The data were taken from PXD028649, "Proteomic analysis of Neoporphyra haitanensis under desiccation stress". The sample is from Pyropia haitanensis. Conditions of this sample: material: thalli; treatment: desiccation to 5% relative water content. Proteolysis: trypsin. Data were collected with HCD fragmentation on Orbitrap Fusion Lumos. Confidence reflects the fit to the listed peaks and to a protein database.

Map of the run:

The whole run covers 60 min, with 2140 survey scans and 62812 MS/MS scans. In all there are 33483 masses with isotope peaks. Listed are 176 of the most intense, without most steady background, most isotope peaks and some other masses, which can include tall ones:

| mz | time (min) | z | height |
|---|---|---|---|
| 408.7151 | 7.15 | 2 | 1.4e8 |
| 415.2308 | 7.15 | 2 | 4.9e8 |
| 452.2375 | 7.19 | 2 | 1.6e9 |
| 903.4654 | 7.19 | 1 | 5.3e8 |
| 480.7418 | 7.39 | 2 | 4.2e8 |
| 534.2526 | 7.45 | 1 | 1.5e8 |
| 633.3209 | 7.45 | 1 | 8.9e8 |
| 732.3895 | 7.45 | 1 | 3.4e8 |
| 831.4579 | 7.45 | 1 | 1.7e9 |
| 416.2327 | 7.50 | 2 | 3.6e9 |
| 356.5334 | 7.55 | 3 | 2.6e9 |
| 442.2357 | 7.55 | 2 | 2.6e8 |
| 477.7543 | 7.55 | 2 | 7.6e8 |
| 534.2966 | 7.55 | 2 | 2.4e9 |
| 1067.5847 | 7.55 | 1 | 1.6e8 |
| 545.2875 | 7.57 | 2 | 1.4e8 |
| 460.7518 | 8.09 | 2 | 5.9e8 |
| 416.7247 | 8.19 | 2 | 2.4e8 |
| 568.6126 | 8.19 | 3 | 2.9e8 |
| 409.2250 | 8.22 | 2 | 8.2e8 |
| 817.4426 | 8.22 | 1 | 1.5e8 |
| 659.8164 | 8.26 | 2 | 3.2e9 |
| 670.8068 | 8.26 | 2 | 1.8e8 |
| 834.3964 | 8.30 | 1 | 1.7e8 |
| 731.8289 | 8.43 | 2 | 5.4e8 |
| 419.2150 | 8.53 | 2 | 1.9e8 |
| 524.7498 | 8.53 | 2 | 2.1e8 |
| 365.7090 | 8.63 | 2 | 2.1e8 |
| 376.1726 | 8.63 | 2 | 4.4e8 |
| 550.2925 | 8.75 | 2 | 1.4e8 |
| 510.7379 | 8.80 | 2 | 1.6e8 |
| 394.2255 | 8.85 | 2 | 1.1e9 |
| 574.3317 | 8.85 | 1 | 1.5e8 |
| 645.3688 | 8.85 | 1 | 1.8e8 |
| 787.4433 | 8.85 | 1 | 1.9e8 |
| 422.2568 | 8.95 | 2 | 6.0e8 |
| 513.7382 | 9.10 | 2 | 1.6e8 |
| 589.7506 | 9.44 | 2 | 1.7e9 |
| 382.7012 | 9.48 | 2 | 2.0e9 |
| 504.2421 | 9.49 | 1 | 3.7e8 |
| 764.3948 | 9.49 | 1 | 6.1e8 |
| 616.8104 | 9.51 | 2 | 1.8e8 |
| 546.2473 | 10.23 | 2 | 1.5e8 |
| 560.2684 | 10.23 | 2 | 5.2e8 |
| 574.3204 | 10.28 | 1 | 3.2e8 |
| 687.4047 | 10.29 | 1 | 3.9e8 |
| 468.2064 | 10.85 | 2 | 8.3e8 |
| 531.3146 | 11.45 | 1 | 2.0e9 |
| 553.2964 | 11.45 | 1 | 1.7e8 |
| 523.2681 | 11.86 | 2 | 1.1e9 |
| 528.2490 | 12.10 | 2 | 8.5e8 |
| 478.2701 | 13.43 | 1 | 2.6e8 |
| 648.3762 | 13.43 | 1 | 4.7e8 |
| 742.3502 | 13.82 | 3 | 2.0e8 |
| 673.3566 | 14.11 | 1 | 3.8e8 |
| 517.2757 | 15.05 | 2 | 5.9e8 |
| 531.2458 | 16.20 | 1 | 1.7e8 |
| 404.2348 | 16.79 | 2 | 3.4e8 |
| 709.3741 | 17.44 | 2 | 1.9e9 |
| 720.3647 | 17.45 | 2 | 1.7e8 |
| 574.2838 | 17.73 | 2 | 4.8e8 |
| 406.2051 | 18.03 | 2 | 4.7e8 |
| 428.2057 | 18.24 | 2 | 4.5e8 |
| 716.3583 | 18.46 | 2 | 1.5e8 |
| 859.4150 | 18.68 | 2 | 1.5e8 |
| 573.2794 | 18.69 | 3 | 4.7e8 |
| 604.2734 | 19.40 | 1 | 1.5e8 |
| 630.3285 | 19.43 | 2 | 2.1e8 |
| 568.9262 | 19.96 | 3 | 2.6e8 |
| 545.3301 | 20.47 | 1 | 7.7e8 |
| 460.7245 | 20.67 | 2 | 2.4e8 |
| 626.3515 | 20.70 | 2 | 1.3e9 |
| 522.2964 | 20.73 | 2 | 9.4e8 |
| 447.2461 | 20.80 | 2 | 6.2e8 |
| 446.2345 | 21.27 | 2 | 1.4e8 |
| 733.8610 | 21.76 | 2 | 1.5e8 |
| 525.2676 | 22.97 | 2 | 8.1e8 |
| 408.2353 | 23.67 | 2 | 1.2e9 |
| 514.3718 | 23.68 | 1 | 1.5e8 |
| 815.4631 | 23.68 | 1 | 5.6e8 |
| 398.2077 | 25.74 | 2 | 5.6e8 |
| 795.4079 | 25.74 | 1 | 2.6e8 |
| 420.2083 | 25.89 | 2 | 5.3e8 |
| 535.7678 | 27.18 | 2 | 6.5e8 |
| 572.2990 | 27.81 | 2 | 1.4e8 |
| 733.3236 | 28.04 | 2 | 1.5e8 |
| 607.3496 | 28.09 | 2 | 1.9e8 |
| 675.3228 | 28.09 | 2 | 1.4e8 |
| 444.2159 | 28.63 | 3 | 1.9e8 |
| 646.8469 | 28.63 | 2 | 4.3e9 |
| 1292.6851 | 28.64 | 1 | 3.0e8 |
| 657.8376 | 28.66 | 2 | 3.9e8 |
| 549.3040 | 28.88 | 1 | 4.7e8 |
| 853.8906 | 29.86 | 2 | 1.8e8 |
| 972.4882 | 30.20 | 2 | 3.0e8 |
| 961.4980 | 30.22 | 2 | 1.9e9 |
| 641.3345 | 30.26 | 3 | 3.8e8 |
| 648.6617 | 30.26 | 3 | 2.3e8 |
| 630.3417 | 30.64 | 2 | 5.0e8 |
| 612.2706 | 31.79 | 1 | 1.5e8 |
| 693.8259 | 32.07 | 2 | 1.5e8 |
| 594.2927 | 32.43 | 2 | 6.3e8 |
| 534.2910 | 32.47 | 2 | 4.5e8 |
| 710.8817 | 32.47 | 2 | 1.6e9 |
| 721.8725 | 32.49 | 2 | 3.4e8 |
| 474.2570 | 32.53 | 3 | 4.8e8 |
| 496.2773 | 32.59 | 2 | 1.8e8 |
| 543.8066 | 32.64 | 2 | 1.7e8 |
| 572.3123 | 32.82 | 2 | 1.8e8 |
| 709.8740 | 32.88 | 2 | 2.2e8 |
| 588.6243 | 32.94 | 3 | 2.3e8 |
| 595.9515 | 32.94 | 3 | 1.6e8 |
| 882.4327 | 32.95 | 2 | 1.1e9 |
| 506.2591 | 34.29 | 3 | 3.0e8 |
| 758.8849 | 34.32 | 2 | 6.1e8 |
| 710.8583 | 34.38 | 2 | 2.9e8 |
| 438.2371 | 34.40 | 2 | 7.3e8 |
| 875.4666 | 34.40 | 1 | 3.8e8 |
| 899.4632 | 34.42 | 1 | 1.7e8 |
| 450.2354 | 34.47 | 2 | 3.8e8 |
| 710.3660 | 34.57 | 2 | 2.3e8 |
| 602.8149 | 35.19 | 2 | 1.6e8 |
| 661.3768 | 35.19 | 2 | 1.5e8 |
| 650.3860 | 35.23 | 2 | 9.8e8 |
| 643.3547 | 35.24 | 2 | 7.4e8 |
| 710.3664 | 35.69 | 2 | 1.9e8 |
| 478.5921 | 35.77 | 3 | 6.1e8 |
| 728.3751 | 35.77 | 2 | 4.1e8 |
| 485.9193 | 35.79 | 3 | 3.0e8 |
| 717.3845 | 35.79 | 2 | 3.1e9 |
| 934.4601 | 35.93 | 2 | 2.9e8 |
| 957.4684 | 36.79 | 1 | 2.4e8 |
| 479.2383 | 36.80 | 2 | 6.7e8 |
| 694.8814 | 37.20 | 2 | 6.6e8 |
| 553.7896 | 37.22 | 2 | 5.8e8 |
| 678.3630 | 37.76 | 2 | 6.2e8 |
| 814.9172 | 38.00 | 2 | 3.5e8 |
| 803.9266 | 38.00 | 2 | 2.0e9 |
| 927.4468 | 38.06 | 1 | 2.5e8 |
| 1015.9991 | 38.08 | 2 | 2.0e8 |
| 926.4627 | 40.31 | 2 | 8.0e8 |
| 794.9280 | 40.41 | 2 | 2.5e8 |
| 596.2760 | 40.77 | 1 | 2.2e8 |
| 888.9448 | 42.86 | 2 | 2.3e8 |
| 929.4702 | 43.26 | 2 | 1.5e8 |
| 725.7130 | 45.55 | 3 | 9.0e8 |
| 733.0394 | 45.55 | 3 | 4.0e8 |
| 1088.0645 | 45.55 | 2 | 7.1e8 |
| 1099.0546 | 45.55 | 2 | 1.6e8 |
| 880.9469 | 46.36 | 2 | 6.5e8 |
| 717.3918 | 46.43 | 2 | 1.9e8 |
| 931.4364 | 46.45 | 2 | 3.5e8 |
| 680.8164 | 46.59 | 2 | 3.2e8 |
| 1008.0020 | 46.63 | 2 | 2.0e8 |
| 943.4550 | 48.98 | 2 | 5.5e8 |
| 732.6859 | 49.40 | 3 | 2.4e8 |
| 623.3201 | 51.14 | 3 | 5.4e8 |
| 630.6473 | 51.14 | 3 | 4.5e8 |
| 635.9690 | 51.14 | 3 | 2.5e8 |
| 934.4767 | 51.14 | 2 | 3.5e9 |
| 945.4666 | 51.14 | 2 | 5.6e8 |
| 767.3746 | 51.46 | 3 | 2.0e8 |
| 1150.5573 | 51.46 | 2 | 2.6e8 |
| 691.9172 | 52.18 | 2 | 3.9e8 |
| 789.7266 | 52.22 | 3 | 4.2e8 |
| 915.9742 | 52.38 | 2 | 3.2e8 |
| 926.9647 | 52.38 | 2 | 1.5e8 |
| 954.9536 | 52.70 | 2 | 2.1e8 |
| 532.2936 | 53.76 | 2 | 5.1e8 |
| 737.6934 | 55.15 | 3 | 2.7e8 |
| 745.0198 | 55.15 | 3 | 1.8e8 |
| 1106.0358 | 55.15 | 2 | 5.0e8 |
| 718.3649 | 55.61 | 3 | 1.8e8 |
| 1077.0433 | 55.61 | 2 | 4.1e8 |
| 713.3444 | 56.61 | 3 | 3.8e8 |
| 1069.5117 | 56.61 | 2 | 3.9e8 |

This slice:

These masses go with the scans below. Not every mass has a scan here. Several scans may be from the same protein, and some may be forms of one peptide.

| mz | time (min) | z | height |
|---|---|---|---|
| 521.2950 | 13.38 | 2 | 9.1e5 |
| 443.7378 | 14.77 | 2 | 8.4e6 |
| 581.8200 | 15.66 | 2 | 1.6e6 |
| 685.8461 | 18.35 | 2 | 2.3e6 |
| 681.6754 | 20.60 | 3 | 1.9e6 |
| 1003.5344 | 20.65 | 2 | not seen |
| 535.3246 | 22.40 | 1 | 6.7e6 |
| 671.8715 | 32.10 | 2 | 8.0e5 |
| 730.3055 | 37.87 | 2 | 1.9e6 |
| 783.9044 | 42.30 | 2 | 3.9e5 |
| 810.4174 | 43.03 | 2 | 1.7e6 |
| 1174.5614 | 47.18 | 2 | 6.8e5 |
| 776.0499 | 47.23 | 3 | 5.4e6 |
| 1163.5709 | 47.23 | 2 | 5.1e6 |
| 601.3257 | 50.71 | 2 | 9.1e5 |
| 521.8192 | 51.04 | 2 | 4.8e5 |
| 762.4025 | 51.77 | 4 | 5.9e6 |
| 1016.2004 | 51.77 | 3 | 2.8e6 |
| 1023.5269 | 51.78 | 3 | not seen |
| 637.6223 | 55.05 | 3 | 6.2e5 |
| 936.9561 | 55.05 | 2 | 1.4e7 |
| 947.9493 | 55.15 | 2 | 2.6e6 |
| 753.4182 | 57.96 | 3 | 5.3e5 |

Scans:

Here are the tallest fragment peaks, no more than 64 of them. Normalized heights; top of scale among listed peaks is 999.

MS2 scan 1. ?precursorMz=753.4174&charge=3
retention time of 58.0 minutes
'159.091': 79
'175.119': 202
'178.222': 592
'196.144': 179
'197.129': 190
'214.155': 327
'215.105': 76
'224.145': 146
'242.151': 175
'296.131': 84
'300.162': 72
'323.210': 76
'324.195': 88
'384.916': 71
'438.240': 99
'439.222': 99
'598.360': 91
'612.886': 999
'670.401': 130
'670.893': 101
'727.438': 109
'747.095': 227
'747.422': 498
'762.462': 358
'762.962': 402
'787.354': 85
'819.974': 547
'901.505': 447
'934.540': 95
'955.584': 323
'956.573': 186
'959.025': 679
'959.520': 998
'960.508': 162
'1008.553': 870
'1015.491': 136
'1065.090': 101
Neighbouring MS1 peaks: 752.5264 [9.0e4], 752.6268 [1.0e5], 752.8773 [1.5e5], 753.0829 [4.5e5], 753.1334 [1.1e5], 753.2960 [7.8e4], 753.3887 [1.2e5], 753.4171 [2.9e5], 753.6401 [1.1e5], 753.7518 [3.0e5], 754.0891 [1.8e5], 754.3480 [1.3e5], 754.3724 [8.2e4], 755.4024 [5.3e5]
Interpreted peaks: {"y1": 175.119, "a2": 214.155, "int. VD": 215.105, "b2": 242.151, "b3-H2O": 323.210, "b3-NH3": 324.195, "b4-H2O": 438.240, "b4-NH3": 439.222, "y6": 598.360, "y11++": 612.886, "y12++": 670.401, "precursor-NH3+++": 747.422, "y14++": 762.462, "y14++ iso1": 762.962, "b7-H2O": 787.354, "y15++": 819.974, "y16++": 901.505, "y9": 955.584, "y17++": 959.025, "y17++ iso1": 959.520, "y18++": 1008.553, "b9-H2O": 1015.491, "y19++": 1065.090}
Assignment: QLVDYDALDLRPFLPGAVVR isolated at M+1
Confidence: 99%

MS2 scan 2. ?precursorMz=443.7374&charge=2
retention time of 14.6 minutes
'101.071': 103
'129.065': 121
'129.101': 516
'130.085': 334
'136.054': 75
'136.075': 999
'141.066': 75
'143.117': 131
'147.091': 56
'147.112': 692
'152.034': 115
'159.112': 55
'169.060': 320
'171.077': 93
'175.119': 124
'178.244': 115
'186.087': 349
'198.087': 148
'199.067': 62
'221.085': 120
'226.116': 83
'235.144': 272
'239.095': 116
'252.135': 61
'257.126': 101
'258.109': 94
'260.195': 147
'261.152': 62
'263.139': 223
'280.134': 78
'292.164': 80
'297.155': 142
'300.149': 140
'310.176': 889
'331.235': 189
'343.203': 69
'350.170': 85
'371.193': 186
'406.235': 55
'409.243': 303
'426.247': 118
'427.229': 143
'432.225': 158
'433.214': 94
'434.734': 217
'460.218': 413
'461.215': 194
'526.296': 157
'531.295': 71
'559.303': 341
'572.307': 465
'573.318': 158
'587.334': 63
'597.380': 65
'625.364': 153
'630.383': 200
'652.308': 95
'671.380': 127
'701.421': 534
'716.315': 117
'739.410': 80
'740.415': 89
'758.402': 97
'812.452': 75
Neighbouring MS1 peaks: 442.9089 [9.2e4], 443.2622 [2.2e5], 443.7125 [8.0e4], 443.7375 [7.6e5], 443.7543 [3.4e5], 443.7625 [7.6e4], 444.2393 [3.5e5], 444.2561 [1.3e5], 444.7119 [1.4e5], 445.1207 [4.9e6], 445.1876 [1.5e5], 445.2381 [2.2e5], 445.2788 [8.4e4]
Interpreted peaks: {"a1": 101.071, "y1-H2O": 129.101, "y1-NH3": 130.085, "Imm-Y": 136.075, "y1": 147.112, "b2-H2O": 198.087, "int. VY-CO": 235.144, "int. VY": 263.139, "y2-H2O": 292.164, "b3-H2O": 297.155, "y2": 310.176, "int. SVY": 350.170, "y6-NH3++": 371.193, "y3": 409.243, "precursor-H2O++": 434.734, "b4-H2O": 460.218, "y4": 572.307, "y5": 671.380, "y6": 758.402}
Assignment: QSVYVYK
Confidence: 99%

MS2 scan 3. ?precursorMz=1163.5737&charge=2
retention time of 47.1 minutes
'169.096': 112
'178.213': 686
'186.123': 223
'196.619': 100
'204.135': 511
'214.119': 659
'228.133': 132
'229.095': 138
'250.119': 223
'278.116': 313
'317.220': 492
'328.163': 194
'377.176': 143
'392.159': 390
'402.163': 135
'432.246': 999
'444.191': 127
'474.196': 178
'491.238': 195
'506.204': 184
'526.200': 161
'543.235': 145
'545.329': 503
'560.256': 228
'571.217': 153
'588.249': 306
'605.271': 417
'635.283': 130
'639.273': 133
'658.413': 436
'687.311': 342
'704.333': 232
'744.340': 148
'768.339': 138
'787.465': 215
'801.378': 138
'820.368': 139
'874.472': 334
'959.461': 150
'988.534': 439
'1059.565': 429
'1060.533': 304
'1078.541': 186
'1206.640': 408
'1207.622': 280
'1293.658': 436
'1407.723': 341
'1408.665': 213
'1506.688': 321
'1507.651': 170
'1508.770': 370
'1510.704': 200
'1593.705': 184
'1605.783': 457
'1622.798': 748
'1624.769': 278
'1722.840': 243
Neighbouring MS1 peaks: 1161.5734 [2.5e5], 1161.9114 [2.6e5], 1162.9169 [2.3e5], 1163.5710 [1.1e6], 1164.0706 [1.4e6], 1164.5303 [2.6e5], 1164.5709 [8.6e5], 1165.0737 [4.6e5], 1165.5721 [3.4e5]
Interpreted peaks: {"a2": 186.123, "y2": 204.135, "b2": 214.119, "int. NN": 229.095, "int. NY-CO": 250.119, "int. NY": 278.116, "y3": 317.220, "int. NNV": 328.163, "b3": 377.176, "int. NYN": 392.159, "int. ANSE": 402.163, "y4": 432.246, "b4-NH3": 474.196, "int. NYNN": 506.204, "y5": 545.329, "b5-NH3": 588.249, "b5": 605.271, "y6": 658.413, "b6-NH3": 687.311, "b6": 704.333, "y7": 787.465, "y8": 874.472, "y9": 988.534, "y10": 1059.565, "y11": 1206.640, "y12": 1293.658, "y13": 1407.723, "y14": 1508.770, "y15-NH3": 1605.783, "y15": 1622.798}
Assignment: VNYNNVNTNSFANSELIDLGK
Confidence: 99%

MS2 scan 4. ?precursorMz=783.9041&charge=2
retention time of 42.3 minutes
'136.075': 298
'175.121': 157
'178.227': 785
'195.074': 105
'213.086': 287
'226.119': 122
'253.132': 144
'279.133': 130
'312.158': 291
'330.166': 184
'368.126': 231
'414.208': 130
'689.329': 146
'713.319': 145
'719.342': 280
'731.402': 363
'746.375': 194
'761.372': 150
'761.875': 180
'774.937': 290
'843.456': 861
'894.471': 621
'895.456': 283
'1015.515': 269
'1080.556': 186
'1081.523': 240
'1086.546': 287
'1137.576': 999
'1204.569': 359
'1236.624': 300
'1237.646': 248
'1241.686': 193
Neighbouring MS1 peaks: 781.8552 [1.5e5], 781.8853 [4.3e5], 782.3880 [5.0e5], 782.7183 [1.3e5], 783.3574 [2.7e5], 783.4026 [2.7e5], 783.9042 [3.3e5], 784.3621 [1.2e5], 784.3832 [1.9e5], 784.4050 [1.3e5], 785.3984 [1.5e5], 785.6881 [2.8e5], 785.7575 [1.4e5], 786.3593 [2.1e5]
Interpreted peaks: {"Imm-Y": 136.075, "y1": 175.121, "b2-H2O": 213.086, "b3-H2O": 312.158, "b3": 330.166, "y7": 731.402, "y8": 894.471, "y9": 1080.556, "y10": 1137.576, "y11": 1236.624}
Assignment: ETVVGWYSTGPTIR isolated at M+1
Confidence: 90%

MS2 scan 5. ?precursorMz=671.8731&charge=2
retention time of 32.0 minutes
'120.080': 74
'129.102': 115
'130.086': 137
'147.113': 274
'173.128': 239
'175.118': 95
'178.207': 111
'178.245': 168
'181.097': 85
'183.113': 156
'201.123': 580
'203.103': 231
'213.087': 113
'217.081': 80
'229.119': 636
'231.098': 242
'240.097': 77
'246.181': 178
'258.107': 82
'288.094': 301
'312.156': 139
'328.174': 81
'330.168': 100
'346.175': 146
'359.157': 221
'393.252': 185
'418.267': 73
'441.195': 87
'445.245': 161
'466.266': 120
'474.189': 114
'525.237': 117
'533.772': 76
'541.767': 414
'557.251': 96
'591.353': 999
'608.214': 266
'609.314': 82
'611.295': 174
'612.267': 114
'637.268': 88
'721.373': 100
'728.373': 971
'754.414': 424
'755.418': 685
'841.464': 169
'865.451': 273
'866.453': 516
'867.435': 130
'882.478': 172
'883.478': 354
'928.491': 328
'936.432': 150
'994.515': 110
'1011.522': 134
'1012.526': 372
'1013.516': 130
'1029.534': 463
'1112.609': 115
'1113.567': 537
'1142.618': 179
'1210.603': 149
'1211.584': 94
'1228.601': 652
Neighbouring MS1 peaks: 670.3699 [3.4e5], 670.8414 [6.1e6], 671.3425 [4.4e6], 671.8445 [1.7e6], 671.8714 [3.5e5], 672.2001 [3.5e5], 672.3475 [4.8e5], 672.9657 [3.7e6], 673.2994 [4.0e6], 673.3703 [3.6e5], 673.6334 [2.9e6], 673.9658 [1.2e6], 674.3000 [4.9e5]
Interpreted peaks: nothing assigned
Assignment: not identified

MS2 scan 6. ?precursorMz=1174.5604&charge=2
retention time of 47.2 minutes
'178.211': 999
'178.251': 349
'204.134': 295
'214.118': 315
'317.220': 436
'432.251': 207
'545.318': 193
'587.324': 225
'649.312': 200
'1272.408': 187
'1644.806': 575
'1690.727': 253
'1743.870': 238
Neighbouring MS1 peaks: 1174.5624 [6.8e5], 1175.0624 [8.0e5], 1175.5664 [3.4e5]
Interpreted peaks: {"y2": 204.134, "b2": 214.118, "y3": 317.220, "y4": 432.251, "y15": 1644.806, "b15": 1690.727, "y16": 1743.870}
Assignment: VNYNNVNTNSFANSELIDLGK plus a sodium ion in place of a proton (+21.982 Da), site not determined
Confidence: 40%

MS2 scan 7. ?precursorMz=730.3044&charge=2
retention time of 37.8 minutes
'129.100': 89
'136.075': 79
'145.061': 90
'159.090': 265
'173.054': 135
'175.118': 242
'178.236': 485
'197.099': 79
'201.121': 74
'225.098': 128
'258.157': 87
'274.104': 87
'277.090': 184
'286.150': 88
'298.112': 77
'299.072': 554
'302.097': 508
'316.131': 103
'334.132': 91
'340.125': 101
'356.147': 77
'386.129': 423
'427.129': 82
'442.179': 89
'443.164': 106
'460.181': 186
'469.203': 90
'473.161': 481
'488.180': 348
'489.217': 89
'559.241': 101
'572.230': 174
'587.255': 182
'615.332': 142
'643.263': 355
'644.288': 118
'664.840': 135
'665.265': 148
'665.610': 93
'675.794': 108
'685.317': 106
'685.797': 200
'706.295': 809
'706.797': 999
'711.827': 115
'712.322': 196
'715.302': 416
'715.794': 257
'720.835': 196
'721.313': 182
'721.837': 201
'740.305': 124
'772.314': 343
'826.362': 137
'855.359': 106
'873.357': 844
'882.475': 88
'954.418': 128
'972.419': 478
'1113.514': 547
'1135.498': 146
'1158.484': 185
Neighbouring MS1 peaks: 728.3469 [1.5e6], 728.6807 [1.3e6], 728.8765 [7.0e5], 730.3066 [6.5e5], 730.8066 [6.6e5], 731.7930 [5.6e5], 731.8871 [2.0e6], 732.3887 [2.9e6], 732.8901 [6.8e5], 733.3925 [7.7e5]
Interpreted peaks: {"a2": 145.061, "Imm-W": 159.090, "b2": 173.054, "a3": 274.104, "b3": 302.097, "int. SHD": 340.125, "y3": 386.129, "a4": 460.181, "y4": 473.161, "b4": 488.180, "y5": 572.230, "b5": 587.255, "y6": 643.263, "y11++": 644.288, "y7": 772.314, "y8-H2O": 855.359, "y8": 873.357, "y9-H2O": 954.418, "y9": 972.419, "y10": 1158.484}
Assignment: N[+0.9840]GEWVTEAVSHDD
Confidence: 98%

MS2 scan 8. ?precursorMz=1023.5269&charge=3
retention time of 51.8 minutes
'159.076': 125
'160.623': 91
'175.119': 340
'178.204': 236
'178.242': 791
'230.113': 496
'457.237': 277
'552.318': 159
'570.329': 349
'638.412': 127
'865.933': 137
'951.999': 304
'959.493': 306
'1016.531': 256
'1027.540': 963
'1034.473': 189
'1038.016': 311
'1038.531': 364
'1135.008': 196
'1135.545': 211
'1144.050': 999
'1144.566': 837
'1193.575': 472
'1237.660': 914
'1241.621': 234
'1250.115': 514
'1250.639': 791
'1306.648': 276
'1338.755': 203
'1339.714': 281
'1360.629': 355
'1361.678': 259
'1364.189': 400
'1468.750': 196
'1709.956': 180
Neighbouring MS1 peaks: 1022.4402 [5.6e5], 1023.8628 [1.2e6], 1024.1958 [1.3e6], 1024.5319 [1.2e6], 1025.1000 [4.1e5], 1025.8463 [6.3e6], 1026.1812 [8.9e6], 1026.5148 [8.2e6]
Interpreted peaks: {"b2": 159.076, "y1": 175.119, "b3": 230.113, "b5": 457.237, "b6-H2O": 552.318, "b6": 570.329, "b17++": 865.933, "y16++": 951.999, "y8": 1027.540, "y18++": 1038.016, "y20-NH3++": 1135.545, "y20++": 1144.050, "y21++": 1193.575, "y10": 1237.660, "y22-NH3++": 1241.621, "y22++": 1250.115, "y23++": 1306.648, "b14": 1360.629}
Assignment: SAAINIIVPDGDGDIKETPIPEQFLTHR and a sodium ion in place of a proton (+21.982 Da), position not fixed by the fragments
Confidence: 40%

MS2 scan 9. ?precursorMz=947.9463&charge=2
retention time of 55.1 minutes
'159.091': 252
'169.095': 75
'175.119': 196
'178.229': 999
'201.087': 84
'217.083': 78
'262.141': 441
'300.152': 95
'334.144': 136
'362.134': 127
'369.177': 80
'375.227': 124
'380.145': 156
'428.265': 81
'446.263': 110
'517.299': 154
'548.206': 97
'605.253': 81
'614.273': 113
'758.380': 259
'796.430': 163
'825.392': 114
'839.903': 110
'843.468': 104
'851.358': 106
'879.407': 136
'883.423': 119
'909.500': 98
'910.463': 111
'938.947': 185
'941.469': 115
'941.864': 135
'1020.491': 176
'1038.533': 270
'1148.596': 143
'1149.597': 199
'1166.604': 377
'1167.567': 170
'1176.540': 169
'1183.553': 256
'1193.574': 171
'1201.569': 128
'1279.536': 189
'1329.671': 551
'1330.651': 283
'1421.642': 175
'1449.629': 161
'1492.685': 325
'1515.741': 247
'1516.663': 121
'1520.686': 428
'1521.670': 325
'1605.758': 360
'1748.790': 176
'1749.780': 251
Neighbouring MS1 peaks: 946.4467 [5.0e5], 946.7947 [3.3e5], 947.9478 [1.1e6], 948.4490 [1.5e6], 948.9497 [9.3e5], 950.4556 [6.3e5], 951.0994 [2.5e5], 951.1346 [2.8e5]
Interpreted peaks: nothing assigned
Assignment: not identified

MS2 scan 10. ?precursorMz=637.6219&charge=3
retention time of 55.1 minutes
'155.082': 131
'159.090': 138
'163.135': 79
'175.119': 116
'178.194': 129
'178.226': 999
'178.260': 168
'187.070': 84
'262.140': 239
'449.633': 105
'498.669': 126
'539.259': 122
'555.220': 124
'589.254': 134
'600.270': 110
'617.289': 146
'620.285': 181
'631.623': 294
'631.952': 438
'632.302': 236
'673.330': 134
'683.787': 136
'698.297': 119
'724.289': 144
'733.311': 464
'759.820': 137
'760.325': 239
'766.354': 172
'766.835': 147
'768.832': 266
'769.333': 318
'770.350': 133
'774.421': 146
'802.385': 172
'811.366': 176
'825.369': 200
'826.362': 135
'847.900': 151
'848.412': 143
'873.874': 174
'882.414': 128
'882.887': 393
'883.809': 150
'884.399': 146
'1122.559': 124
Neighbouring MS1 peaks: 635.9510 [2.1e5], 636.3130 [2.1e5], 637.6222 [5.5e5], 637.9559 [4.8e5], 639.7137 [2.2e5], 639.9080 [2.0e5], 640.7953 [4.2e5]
Interpreted peaks: nothing assigned
Assignment: no confident match

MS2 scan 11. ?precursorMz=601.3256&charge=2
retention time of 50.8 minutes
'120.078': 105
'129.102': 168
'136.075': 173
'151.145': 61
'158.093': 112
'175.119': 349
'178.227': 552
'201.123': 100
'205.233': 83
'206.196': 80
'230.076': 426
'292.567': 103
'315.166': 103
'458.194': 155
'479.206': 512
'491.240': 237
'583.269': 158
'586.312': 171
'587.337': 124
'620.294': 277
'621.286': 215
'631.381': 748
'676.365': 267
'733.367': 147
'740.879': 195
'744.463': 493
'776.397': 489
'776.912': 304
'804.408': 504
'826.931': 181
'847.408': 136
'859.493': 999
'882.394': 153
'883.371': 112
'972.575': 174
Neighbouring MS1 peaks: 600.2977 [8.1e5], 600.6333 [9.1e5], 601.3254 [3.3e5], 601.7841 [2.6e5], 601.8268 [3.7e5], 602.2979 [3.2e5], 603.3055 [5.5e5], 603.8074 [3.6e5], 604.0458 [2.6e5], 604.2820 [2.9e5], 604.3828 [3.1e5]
Interpreted peaks: {"y1-NH3": 158.093, "y1": 175.119, "b3": 230.076, "b5": 458.194, "y5": 631.381, "y6": 744.463, "y7": 859.493, "y8": 972.575}
Assignment: GGDLDITELIR
Confidence: 95%

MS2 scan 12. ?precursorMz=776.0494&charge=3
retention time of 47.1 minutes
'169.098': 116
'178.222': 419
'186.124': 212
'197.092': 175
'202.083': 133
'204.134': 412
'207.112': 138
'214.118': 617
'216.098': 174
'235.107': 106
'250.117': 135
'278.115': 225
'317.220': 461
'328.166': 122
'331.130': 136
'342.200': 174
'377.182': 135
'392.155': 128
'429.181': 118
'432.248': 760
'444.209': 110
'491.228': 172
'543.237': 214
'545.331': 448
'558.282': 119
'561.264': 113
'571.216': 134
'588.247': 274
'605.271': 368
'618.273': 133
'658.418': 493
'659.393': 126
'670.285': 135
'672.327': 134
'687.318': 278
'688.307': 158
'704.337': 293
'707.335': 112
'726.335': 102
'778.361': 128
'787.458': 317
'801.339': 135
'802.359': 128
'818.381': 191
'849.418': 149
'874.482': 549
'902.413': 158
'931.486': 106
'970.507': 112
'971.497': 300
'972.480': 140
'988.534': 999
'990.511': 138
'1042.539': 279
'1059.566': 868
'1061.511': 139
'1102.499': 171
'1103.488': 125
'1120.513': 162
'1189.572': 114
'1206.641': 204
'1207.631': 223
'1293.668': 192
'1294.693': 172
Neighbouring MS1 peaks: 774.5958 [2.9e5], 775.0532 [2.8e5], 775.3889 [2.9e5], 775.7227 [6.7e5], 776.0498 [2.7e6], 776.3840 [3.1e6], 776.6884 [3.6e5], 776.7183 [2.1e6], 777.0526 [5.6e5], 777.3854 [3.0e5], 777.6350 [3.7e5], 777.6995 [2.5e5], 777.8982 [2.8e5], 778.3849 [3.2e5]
Same neutral mass as scan 3, in a different charge state and at about the same time. Shared peaks include that scan's y5, y6, y7, y8, y9, y10, y11 and y12.
Interpreted peaks: {"a2": 186.124, "b2-NH3": 197.092, "int. NS": 202.083, "y2": 204.134, "int. SF-CO": 207.112, "b2": 214.118, "int. NT": 216.098, "int. SF": 235.107, "int. NY-CO": 250.117, "int. NY": 278.115, "y3": 317.220, "b3": 377.182, "int. NYN": 392.155, "y4": 432.248, "int. NSEL": 444.209, "b4": 491.228, "y5": 545.331, "b5-NH3": 588.247, "b5": 605.271, "y6": 658.418, "b6-NH3": 687.318, "b6": 704.337, "y7": 787.458, "b7": 818.381, "y8": 874.482, "b8-NH3": 902.413, "y9-H2O": 970.507, "y9-NH3": 971.497, "y9": 988.534, "y10-NH3": 1042.539, "y10": 1059.566, "b10-H2O": 1102.499, "b10-NH3": 1103.488, "b10": 1120.513, "y11": 1206.641, "y12": 1293.668}
Assignment: VNYNNVNTNSFANSELIDLGK
Confidence: 99%

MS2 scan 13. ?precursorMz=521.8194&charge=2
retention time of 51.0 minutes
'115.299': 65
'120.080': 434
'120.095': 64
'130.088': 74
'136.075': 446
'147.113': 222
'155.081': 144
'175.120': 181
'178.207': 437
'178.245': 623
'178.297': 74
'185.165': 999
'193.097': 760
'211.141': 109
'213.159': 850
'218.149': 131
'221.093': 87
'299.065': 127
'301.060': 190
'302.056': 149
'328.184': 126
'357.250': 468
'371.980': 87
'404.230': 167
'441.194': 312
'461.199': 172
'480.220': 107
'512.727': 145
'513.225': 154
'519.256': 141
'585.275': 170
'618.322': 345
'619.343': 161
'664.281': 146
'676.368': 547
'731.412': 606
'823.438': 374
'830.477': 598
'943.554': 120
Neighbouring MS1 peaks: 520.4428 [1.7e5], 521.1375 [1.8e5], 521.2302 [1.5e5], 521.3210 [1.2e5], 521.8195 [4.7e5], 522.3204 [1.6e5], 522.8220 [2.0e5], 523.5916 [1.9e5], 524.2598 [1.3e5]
Interpreted peaks: {"y1-NH3": 130.088, "y1": 147.113, "a2": 185.165, "b2": 213.159, "y2": 218.149, "int. LVD": 328.184, "y3": 404.230, "y4": 519.256, "y5": 618.322, "y6": 731.412, "y7": 830.477, "y8": 943.554}
Assignment: VLVLVDWAK
Confidence: 99%

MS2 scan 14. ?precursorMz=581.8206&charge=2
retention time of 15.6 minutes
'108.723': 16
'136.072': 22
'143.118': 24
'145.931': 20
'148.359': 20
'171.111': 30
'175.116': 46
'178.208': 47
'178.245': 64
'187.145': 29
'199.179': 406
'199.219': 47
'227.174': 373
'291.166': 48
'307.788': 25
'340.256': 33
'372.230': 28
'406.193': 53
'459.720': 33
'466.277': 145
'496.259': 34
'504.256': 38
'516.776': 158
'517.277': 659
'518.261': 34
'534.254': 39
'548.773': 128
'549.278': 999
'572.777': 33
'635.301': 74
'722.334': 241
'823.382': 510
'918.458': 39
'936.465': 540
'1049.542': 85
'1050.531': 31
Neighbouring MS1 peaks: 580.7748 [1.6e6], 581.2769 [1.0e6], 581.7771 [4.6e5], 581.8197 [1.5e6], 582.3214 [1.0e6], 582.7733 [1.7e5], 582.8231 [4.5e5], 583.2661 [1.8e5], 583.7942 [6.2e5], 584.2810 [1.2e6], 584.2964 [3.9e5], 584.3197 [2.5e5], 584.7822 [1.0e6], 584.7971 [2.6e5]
Interpreted peaks: {"a2": 199.179, "b2": 227.174, "y3": 291.166, "b3": 340.256, "y4": 406.193, "y5": 534.254, "y6": 635.301, "y7": 722.334, "y8": 823.382, "y9-H2O": 918.458, "y9": 936.465, "y10": 1049.542}
Assignment: ILITSTQDSGK
Confidence: 99%

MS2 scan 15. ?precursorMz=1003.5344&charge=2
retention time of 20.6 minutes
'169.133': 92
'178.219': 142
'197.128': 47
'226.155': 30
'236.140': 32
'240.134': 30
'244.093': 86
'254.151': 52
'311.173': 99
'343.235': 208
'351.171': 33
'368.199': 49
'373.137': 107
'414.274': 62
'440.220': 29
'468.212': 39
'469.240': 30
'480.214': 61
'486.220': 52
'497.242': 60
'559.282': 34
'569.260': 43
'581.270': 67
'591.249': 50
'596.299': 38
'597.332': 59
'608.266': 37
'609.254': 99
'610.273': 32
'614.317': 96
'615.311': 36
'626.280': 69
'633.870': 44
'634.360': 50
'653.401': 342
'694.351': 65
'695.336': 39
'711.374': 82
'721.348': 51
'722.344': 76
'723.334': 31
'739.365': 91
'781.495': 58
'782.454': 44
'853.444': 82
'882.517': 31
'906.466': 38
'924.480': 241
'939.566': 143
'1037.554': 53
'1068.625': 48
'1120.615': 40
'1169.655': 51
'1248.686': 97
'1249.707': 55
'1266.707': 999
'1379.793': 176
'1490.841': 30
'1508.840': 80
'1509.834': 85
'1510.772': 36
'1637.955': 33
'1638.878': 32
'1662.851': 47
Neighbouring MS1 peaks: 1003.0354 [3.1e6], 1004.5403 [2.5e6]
Interpreted peaks: {"a3": 226.155, "b3-H2O": 236.140, "int. PAA": 240.134, "b3": 254.151, "int. PVN": 311.173, "y3": 343.235, "b4-NH3": 351.171, "b4": 368.199, "y4": 414.274, "a5": 469.240, "b5-NH3": 480.214, "b5": 497.242, "y7": 653.401, "y8": 781.495, "y15-H2O": 1490.841, "y15": 1508.840, "y15 iso1": 1509.834, "b17": 1662.851}
Assignment: GPVNEDLPTEATKPAAAPVK isolated at M+1
Confidence: 35%
Competing matches: GPVNDELPTEATKPAAAPVK isolated at M+1 (confidence 30%)
The order of two neighbouring residues is in doubt.

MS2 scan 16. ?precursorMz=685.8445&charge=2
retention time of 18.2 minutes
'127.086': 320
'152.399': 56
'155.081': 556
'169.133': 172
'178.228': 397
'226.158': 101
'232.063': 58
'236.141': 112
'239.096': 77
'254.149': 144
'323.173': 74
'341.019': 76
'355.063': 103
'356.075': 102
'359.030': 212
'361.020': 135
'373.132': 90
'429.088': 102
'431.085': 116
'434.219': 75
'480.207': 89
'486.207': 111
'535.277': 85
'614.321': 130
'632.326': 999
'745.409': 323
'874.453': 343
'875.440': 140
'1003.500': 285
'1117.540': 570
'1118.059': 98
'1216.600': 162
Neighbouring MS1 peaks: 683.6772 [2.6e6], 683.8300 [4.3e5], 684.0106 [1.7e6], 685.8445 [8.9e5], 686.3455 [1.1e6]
Interpreted peaks: {"a2": 127.086, "b2": 155.081, "b3-H2O": 236.141, "b3": 254.149, "y9": 1003.500, "y10": 1117.540, "y11": 1216.600}
Assignment: GPVNDELPTEATK
Confidence: 65%

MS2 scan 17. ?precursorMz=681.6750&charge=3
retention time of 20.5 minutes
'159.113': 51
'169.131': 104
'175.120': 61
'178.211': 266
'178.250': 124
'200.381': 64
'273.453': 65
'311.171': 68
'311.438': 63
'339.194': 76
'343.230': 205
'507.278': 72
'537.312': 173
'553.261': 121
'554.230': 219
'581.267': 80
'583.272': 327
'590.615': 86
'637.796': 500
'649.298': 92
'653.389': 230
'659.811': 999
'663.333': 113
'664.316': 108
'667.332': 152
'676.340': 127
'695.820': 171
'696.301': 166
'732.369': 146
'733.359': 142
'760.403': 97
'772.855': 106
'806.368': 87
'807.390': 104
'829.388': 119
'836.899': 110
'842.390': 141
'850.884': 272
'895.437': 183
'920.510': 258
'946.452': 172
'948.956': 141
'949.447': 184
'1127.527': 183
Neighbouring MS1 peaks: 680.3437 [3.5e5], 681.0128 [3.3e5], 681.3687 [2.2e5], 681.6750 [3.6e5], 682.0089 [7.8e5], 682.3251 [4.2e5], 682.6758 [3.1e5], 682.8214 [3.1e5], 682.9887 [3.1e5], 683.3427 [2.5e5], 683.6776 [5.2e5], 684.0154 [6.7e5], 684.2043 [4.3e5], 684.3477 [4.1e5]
Interpreted peaks: nothing assigned
Assignment: no confident match

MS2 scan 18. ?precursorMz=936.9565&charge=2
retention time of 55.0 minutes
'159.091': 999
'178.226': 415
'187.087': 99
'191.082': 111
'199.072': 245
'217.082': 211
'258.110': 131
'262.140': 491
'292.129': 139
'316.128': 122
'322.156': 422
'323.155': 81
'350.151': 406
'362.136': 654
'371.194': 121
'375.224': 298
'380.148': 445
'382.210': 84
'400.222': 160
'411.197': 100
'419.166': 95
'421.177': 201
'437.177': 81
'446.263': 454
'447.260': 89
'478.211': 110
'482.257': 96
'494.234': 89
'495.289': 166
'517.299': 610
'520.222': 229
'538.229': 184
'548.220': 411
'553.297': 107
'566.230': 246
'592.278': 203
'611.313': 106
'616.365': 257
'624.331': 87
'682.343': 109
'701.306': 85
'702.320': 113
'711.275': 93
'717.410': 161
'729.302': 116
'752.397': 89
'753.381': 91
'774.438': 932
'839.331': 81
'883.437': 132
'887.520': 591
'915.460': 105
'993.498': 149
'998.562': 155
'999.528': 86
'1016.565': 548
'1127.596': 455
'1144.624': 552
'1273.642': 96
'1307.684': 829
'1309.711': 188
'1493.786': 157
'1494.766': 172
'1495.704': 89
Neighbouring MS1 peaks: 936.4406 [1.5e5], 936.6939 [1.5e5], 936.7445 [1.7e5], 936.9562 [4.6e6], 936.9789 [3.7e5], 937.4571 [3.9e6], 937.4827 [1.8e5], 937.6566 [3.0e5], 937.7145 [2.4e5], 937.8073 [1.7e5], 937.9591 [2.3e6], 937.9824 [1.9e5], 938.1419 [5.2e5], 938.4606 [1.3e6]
Interpreted peaks: {"Imm-W": 159.091, "b2-H2O": 199.072, "b2": 217.082, "int. QE": 258.110, "y2": 262.140, "int. YQ": 292.129, "int. YW-CO": 322.156, "int. YW": 350.151, "b3-H2O": 362.136, "int. QEL": 371.194, "y3": 375.224, "b3": 380.148, "y4": 446.263, "int. WYQ": 478.211, "y5": 517.299, "a4": 538.229, "b4-H2O": 548.220, "b4": 566.230, "y6": 616.365, "b5-H2O": 711.275, "y7": 717.410, "b5": 729.302, "y8": 774.438, "b6-H2O": 839.331, "y9": 887.520, "y10-H2O": 998.562, "y10-NH3": 999.528, "y10": 1016.565, "y11-NH3": 1127.596, "y11": 1144.624, "y12": 1307.684, "y13": 1493.786}
Assignment: ESYWYQELGTVAAIDK
Confidence: 70%
Competing matches: ESYWYQEIGTVAAIDK (confidence 30%)
The sequence fits with Ile and with Leu.

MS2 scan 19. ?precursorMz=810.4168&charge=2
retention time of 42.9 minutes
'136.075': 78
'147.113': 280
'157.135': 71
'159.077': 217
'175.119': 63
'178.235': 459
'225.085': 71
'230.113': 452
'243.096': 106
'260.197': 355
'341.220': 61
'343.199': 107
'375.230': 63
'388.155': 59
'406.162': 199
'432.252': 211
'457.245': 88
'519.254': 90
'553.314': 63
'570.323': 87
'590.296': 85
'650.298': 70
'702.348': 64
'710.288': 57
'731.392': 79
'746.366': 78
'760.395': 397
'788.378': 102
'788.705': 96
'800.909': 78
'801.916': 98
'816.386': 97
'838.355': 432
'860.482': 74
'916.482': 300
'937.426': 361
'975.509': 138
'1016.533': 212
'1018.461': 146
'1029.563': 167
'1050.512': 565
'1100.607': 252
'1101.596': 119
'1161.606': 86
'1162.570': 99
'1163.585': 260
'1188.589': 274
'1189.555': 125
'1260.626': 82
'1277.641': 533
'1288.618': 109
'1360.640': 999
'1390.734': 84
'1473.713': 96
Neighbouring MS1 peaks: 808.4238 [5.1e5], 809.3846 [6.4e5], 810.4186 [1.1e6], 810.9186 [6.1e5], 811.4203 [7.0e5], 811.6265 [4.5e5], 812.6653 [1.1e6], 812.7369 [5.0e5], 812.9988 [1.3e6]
Interpreted peaks: {"y1": 147.113, "b2": 159.077, "b3": 230.113, "y2": 260.197, "int. INI": 341.220, "b4": 343.199, "y3": 375.230, "y4": 432.252, "b5": 457.245, "b6": 570.323, "y14++": 731.392, "precursor-NH3++": 801.916, "y8": 838.355, "y9": 937.426, "b10": 1016.533, "y10": 1050.512, "y11": 1163.585, "b12": 1188.589, "y12-NH3": 1260.626, "y12": 1277.641, "b14": 1360.640, "y13": 1390.734, "b15": 1473.713}
Assignment: SAAINIIVPDGDGDIK and a sodium ion in place of a proton (+21.982 Da), position not fixed by the fragments
Confidence: 90%

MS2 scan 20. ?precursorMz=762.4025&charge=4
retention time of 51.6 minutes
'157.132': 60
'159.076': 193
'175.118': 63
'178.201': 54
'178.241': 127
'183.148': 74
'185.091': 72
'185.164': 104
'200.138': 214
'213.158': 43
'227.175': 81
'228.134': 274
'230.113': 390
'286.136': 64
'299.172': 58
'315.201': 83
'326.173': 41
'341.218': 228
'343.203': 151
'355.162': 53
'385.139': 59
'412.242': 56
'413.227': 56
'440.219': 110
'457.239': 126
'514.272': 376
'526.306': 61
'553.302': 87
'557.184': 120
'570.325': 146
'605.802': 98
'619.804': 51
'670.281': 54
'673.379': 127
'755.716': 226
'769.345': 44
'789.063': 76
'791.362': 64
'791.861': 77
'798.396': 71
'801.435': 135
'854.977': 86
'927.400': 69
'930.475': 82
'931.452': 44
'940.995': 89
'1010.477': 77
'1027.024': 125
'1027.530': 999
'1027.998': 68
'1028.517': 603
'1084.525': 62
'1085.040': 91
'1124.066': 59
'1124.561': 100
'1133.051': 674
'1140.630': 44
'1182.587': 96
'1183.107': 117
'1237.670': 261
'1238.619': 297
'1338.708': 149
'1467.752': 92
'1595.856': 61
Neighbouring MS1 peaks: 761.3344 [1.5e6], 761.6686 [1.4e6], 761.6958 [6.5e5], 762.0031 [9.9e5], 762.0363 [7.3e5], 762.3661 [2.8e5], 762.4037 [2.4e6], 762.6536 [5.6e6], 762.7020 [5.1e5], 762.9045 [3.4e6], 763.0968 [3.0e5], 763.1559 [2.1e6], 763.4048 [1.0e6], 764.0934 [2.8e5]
Compared with scan 19, the neutral mass is about 1426.76 Da heavier. Shared peaks include scan 19's b2, b3, b4, b5 and b6.
Interpreted peaks: {"b2": 159.076, "y1": 175.118, "int. IV-CO": 185.164, "int. IN-CO": 200.138, "int. IV": 213.158, "int. II": 227.175, "int. IN": 228.134, "b3": 230.113, "int. AIN": 299.172, "a4": 315.201, "int. INI": 341.218, "b4": 343.203, "int. PEQ": 355.162, "y3": 413.227, "b5-NH3": 440.219, "b5": 457.239, "y8++": 514.272, "y4": 526.306, "b6-NH3": 553.302, "int. PDGDGD": 557.184, "b6": 570.325, "y5": 673.379, "y20+++": 755.716, "y6": 801.435, "y14++": 854.977, "y7": 930.475, "y16++": 940.995, "y18++": 1027.024, "y8": 1027.530, "y19++": 1084.525, "y20-H2O++": 1124.066, "y20-NH3++": 1124.561, "y20++": 1133.051, "y9": 1140.630, "y21++": 1182.587, "y10": 1237.670, "y11": 1338.708, "y12": 1467.752, "y13": 1595.856}
Assignment: SAAINIIVPDGDGDIKETPIPEQFLTHR
Confidence: 99%

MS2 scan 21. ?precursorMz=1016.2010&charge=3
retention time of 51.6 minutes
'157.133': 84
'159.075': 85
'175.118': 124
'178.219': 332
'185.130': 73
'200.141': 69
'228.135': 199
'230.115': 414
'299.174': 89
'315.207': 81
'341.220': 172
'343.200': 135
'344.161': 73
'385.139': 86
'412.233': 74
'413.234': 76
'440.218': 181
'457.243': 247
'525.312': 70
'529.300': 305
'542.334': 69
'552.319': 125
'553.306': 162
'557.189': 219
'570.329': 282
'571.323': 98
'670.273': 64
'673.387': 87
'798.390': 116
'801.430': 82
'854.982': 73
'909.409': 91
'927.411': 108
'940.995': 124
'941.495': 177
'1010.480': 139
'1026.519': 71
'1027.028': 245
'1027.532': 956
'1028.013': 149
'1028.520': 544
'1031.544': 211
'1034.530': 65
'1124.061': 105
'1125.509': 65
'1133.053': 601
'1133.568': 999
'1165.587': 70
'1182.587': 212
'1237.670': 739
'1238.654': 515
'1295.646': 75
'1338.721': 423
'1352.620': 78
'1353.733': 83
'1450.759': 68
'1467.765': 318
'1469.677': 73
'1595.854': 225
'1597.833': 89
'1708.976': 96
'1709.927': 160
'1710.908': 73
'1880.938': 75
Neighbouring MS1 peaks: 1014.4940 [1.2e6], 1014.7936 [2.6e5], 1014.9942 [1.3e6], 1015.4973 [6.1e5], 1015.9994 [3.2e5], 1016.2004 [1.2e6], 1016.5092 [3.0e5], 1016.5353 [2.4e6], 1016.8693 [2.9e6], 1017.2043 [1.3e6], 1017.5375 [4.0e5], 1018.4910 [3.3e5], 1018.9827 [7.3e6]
Same neutral mass as scan 20, at another charge and at about the same time. The peaks in common include scan 20's y11, y12, y13, y14++, y16++, y18++, y20++ and y21++.
Interpreted peaks: {"int. AI-CO": 157.133, "b2": 159.075, "y1": 175.118, "int. AI": 185.130, "int. IN-CO": 200.141, "int. IN": 228.135, "b3": 230.115, "int. AIN": 299.174, "a4": 315.207, "int. INI": 341.220, "b4": 343.200, "int. PDGD": 385.139, "y3": 413.234, "b5-NH3": 440.218, "b5": 457.243, "a6": 542.334, "b6-H2O": 552.319, "b6-NH3": 553.306, "int. PDGDGD": 557.189, "b6": 570.329, "y5": 673.387, "y6": 801.430, "y14++": 854.982, "y16++": 940.995, "y16++ iso1": 941.495, "y18++": 1027.028, "y8": 1027.532, "y20-H2O++": 1124.061, "y20++": 1133.053, "y21++": 1182.587, "y10": 1237.670, "y11": 1338.721, "y12-NH3": 1450.759, "y12": 1467.765, "y13": 1595.854}
Assignment: SAAINIIVPDGDGDIKETPIPEQFLTHR
Confidence: 99%

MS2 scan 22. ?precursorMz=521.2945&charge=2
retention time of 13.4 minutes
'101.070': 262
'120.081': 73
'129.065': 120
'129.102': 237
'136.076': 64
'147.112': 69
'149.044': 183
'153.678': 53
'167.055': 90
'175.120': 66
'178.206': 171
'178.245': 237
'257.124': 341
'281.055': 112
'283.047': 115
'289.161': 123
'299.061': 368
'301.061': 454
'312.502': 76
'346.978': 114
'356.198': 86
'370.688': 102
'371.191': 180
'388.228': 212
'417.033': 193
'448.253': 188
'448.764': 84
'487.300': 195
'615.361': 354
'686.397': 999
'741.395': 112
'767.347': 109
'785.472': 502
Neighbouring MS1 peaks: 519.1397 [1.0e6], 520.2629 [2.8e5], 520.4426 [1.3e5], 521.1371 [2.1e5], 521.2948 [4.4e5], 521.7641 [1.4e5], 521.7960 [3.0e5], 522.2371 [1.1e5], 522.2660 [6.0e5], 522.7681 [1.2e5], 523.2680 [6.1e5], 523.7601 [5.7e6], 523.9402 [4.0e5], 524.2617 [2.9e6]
Interpreted peaks: {"a2": 101.070, "b2": 129.065, "y1": 175.120, "b3": 257.124, "y3": 289.161, "b4": 356.198, "y4": 388.228, "y5": 487.300, "y6": 615.361, "y7": 686.397, "y8": 785.472}
Assignment: GAQVAQVVGGR
Confidence: 99%

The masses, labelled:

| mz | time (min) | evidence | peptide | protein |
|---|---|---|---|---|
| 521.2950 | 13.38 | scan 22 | GAQVAQVVGGR | Uncharacterized protein (A0ACC3CJS3) |
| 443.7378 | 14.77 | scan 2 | QSVYVYK | Uncharacterized protein (A0ACC3BIS4) |
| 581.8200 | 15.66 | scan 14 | ILITSTQDSGK | Uncharacterized protein (A0ACC3BID2) |
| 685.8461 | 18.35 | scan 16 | GPVNDELPTEATK (uncertain) | Uncharacterized protein (A0ACC3BIS4), if the peptide is right |
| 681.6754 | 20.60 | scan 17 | unknown | - |
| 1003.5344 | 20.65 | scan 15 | GPVNEDLPTEATKPAAAPVK isolated at M+1 (only a guess) | - |
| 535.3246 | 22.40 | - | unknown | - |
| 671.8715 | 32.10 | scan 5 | unknown | - |
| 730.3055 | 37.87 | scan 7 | N[+0.9840]GEWVTEAVSHDD | Uncharacterized protein (A0ACC3BIS4) |
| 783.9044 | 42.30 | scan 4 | ETVVGWYSTGPTIR isolated at M+1 | Uncharacterized protein (A0ACC3BPX8) |
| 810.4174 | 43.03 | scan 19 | SAAINIIVPDGDGDIK, carrying a sodium ion in place of a proton (+21.982 Da) at an undetermined site | Uncharacterized protein (A0ACC3BIS4) |
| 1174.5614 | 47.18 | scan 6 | VNYNNVNTNSFANSELIDLGK with a sodium ion in place of a proton (+21.982 Da) (unlocalised) (only a guess) | psaE, if the peptide is right |
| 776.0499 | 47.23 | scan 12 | VNYNNVNTNSFANSELIDLGK | psaE |
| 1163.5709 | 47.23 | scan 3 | VNYNNVNTNSFANSELIDLGK | psaE |
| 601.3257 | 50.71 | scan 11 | GGDLDITELIR | Uncharacterized protein (A0ACC3BPX8) |
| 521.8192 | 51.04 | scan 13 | VLVLVDWAK | Uncharacterized protein (A0ACC3BJ40) |
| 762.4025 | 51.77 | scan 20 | SAAINIIVPDGDGDIKETPIPEQFLTHR | Uncharacterized protein (A0ACC3BIS4) |
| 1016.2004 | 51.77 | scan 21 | SAAINIIVPDGDGDIKETPIPEQFLTHR | Uncharacterized protein (A0ACC3BIS4) |
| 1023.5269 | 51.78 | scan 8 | SAAINIIVPDGDGDIKETPIPEQFLTHR + a sodium ion in place of a proton (+21.982 Da) (site open) (only a guess) | Uncharacterized protein (A0ACC3BIS4), if the peptide is right |
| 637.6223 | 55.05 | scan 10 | unknown | - |
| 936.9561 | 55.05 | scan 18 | ESYWYQELGTVAAIDK (I or L uncertain) | psaE |
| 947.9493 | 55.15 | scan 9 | unknown | - |
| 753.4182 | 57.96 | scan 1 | QLVDYDALDLRPFLPGAVVR isolated at M+1 | Uncharacterized protein (A0ACC3CJS3) |

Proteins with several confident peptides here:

- Scans 1 and 22: 2 peptides of Uncharacterized protein (I4F81_012558, A0ACC3CJS3, Pyropia yezoensis). These scans cover residues 202-221 and 536-546 of its 593 residues.
- Scans 2, 7, 19, 20 and 21: 4 peptides of Uncharacterized protein (I4F81_000051, A0ACC3BIS4, Pyropia yezoensis). These scans cover residues 118-124, 204-231 and 233-245 of its 245 residues. Scans 8 and 16 may belong here too.
- Scans 3, 12 and 18: 2 peptides of Photosystem I reaction center subunit IV (psaE, M9PQQ3, Pyropia haitanensis). These scans cover residues 13-28 and 42-62 of its 62 residues. Scan 6 may belong here too.
- Scans 4 and 11: 2 peptides of Uncharacterized protein (I4F81_002399, A0ACC3BPX8, Pyropia yezoensis). These scans cover residues 88-112 of its 305 residues.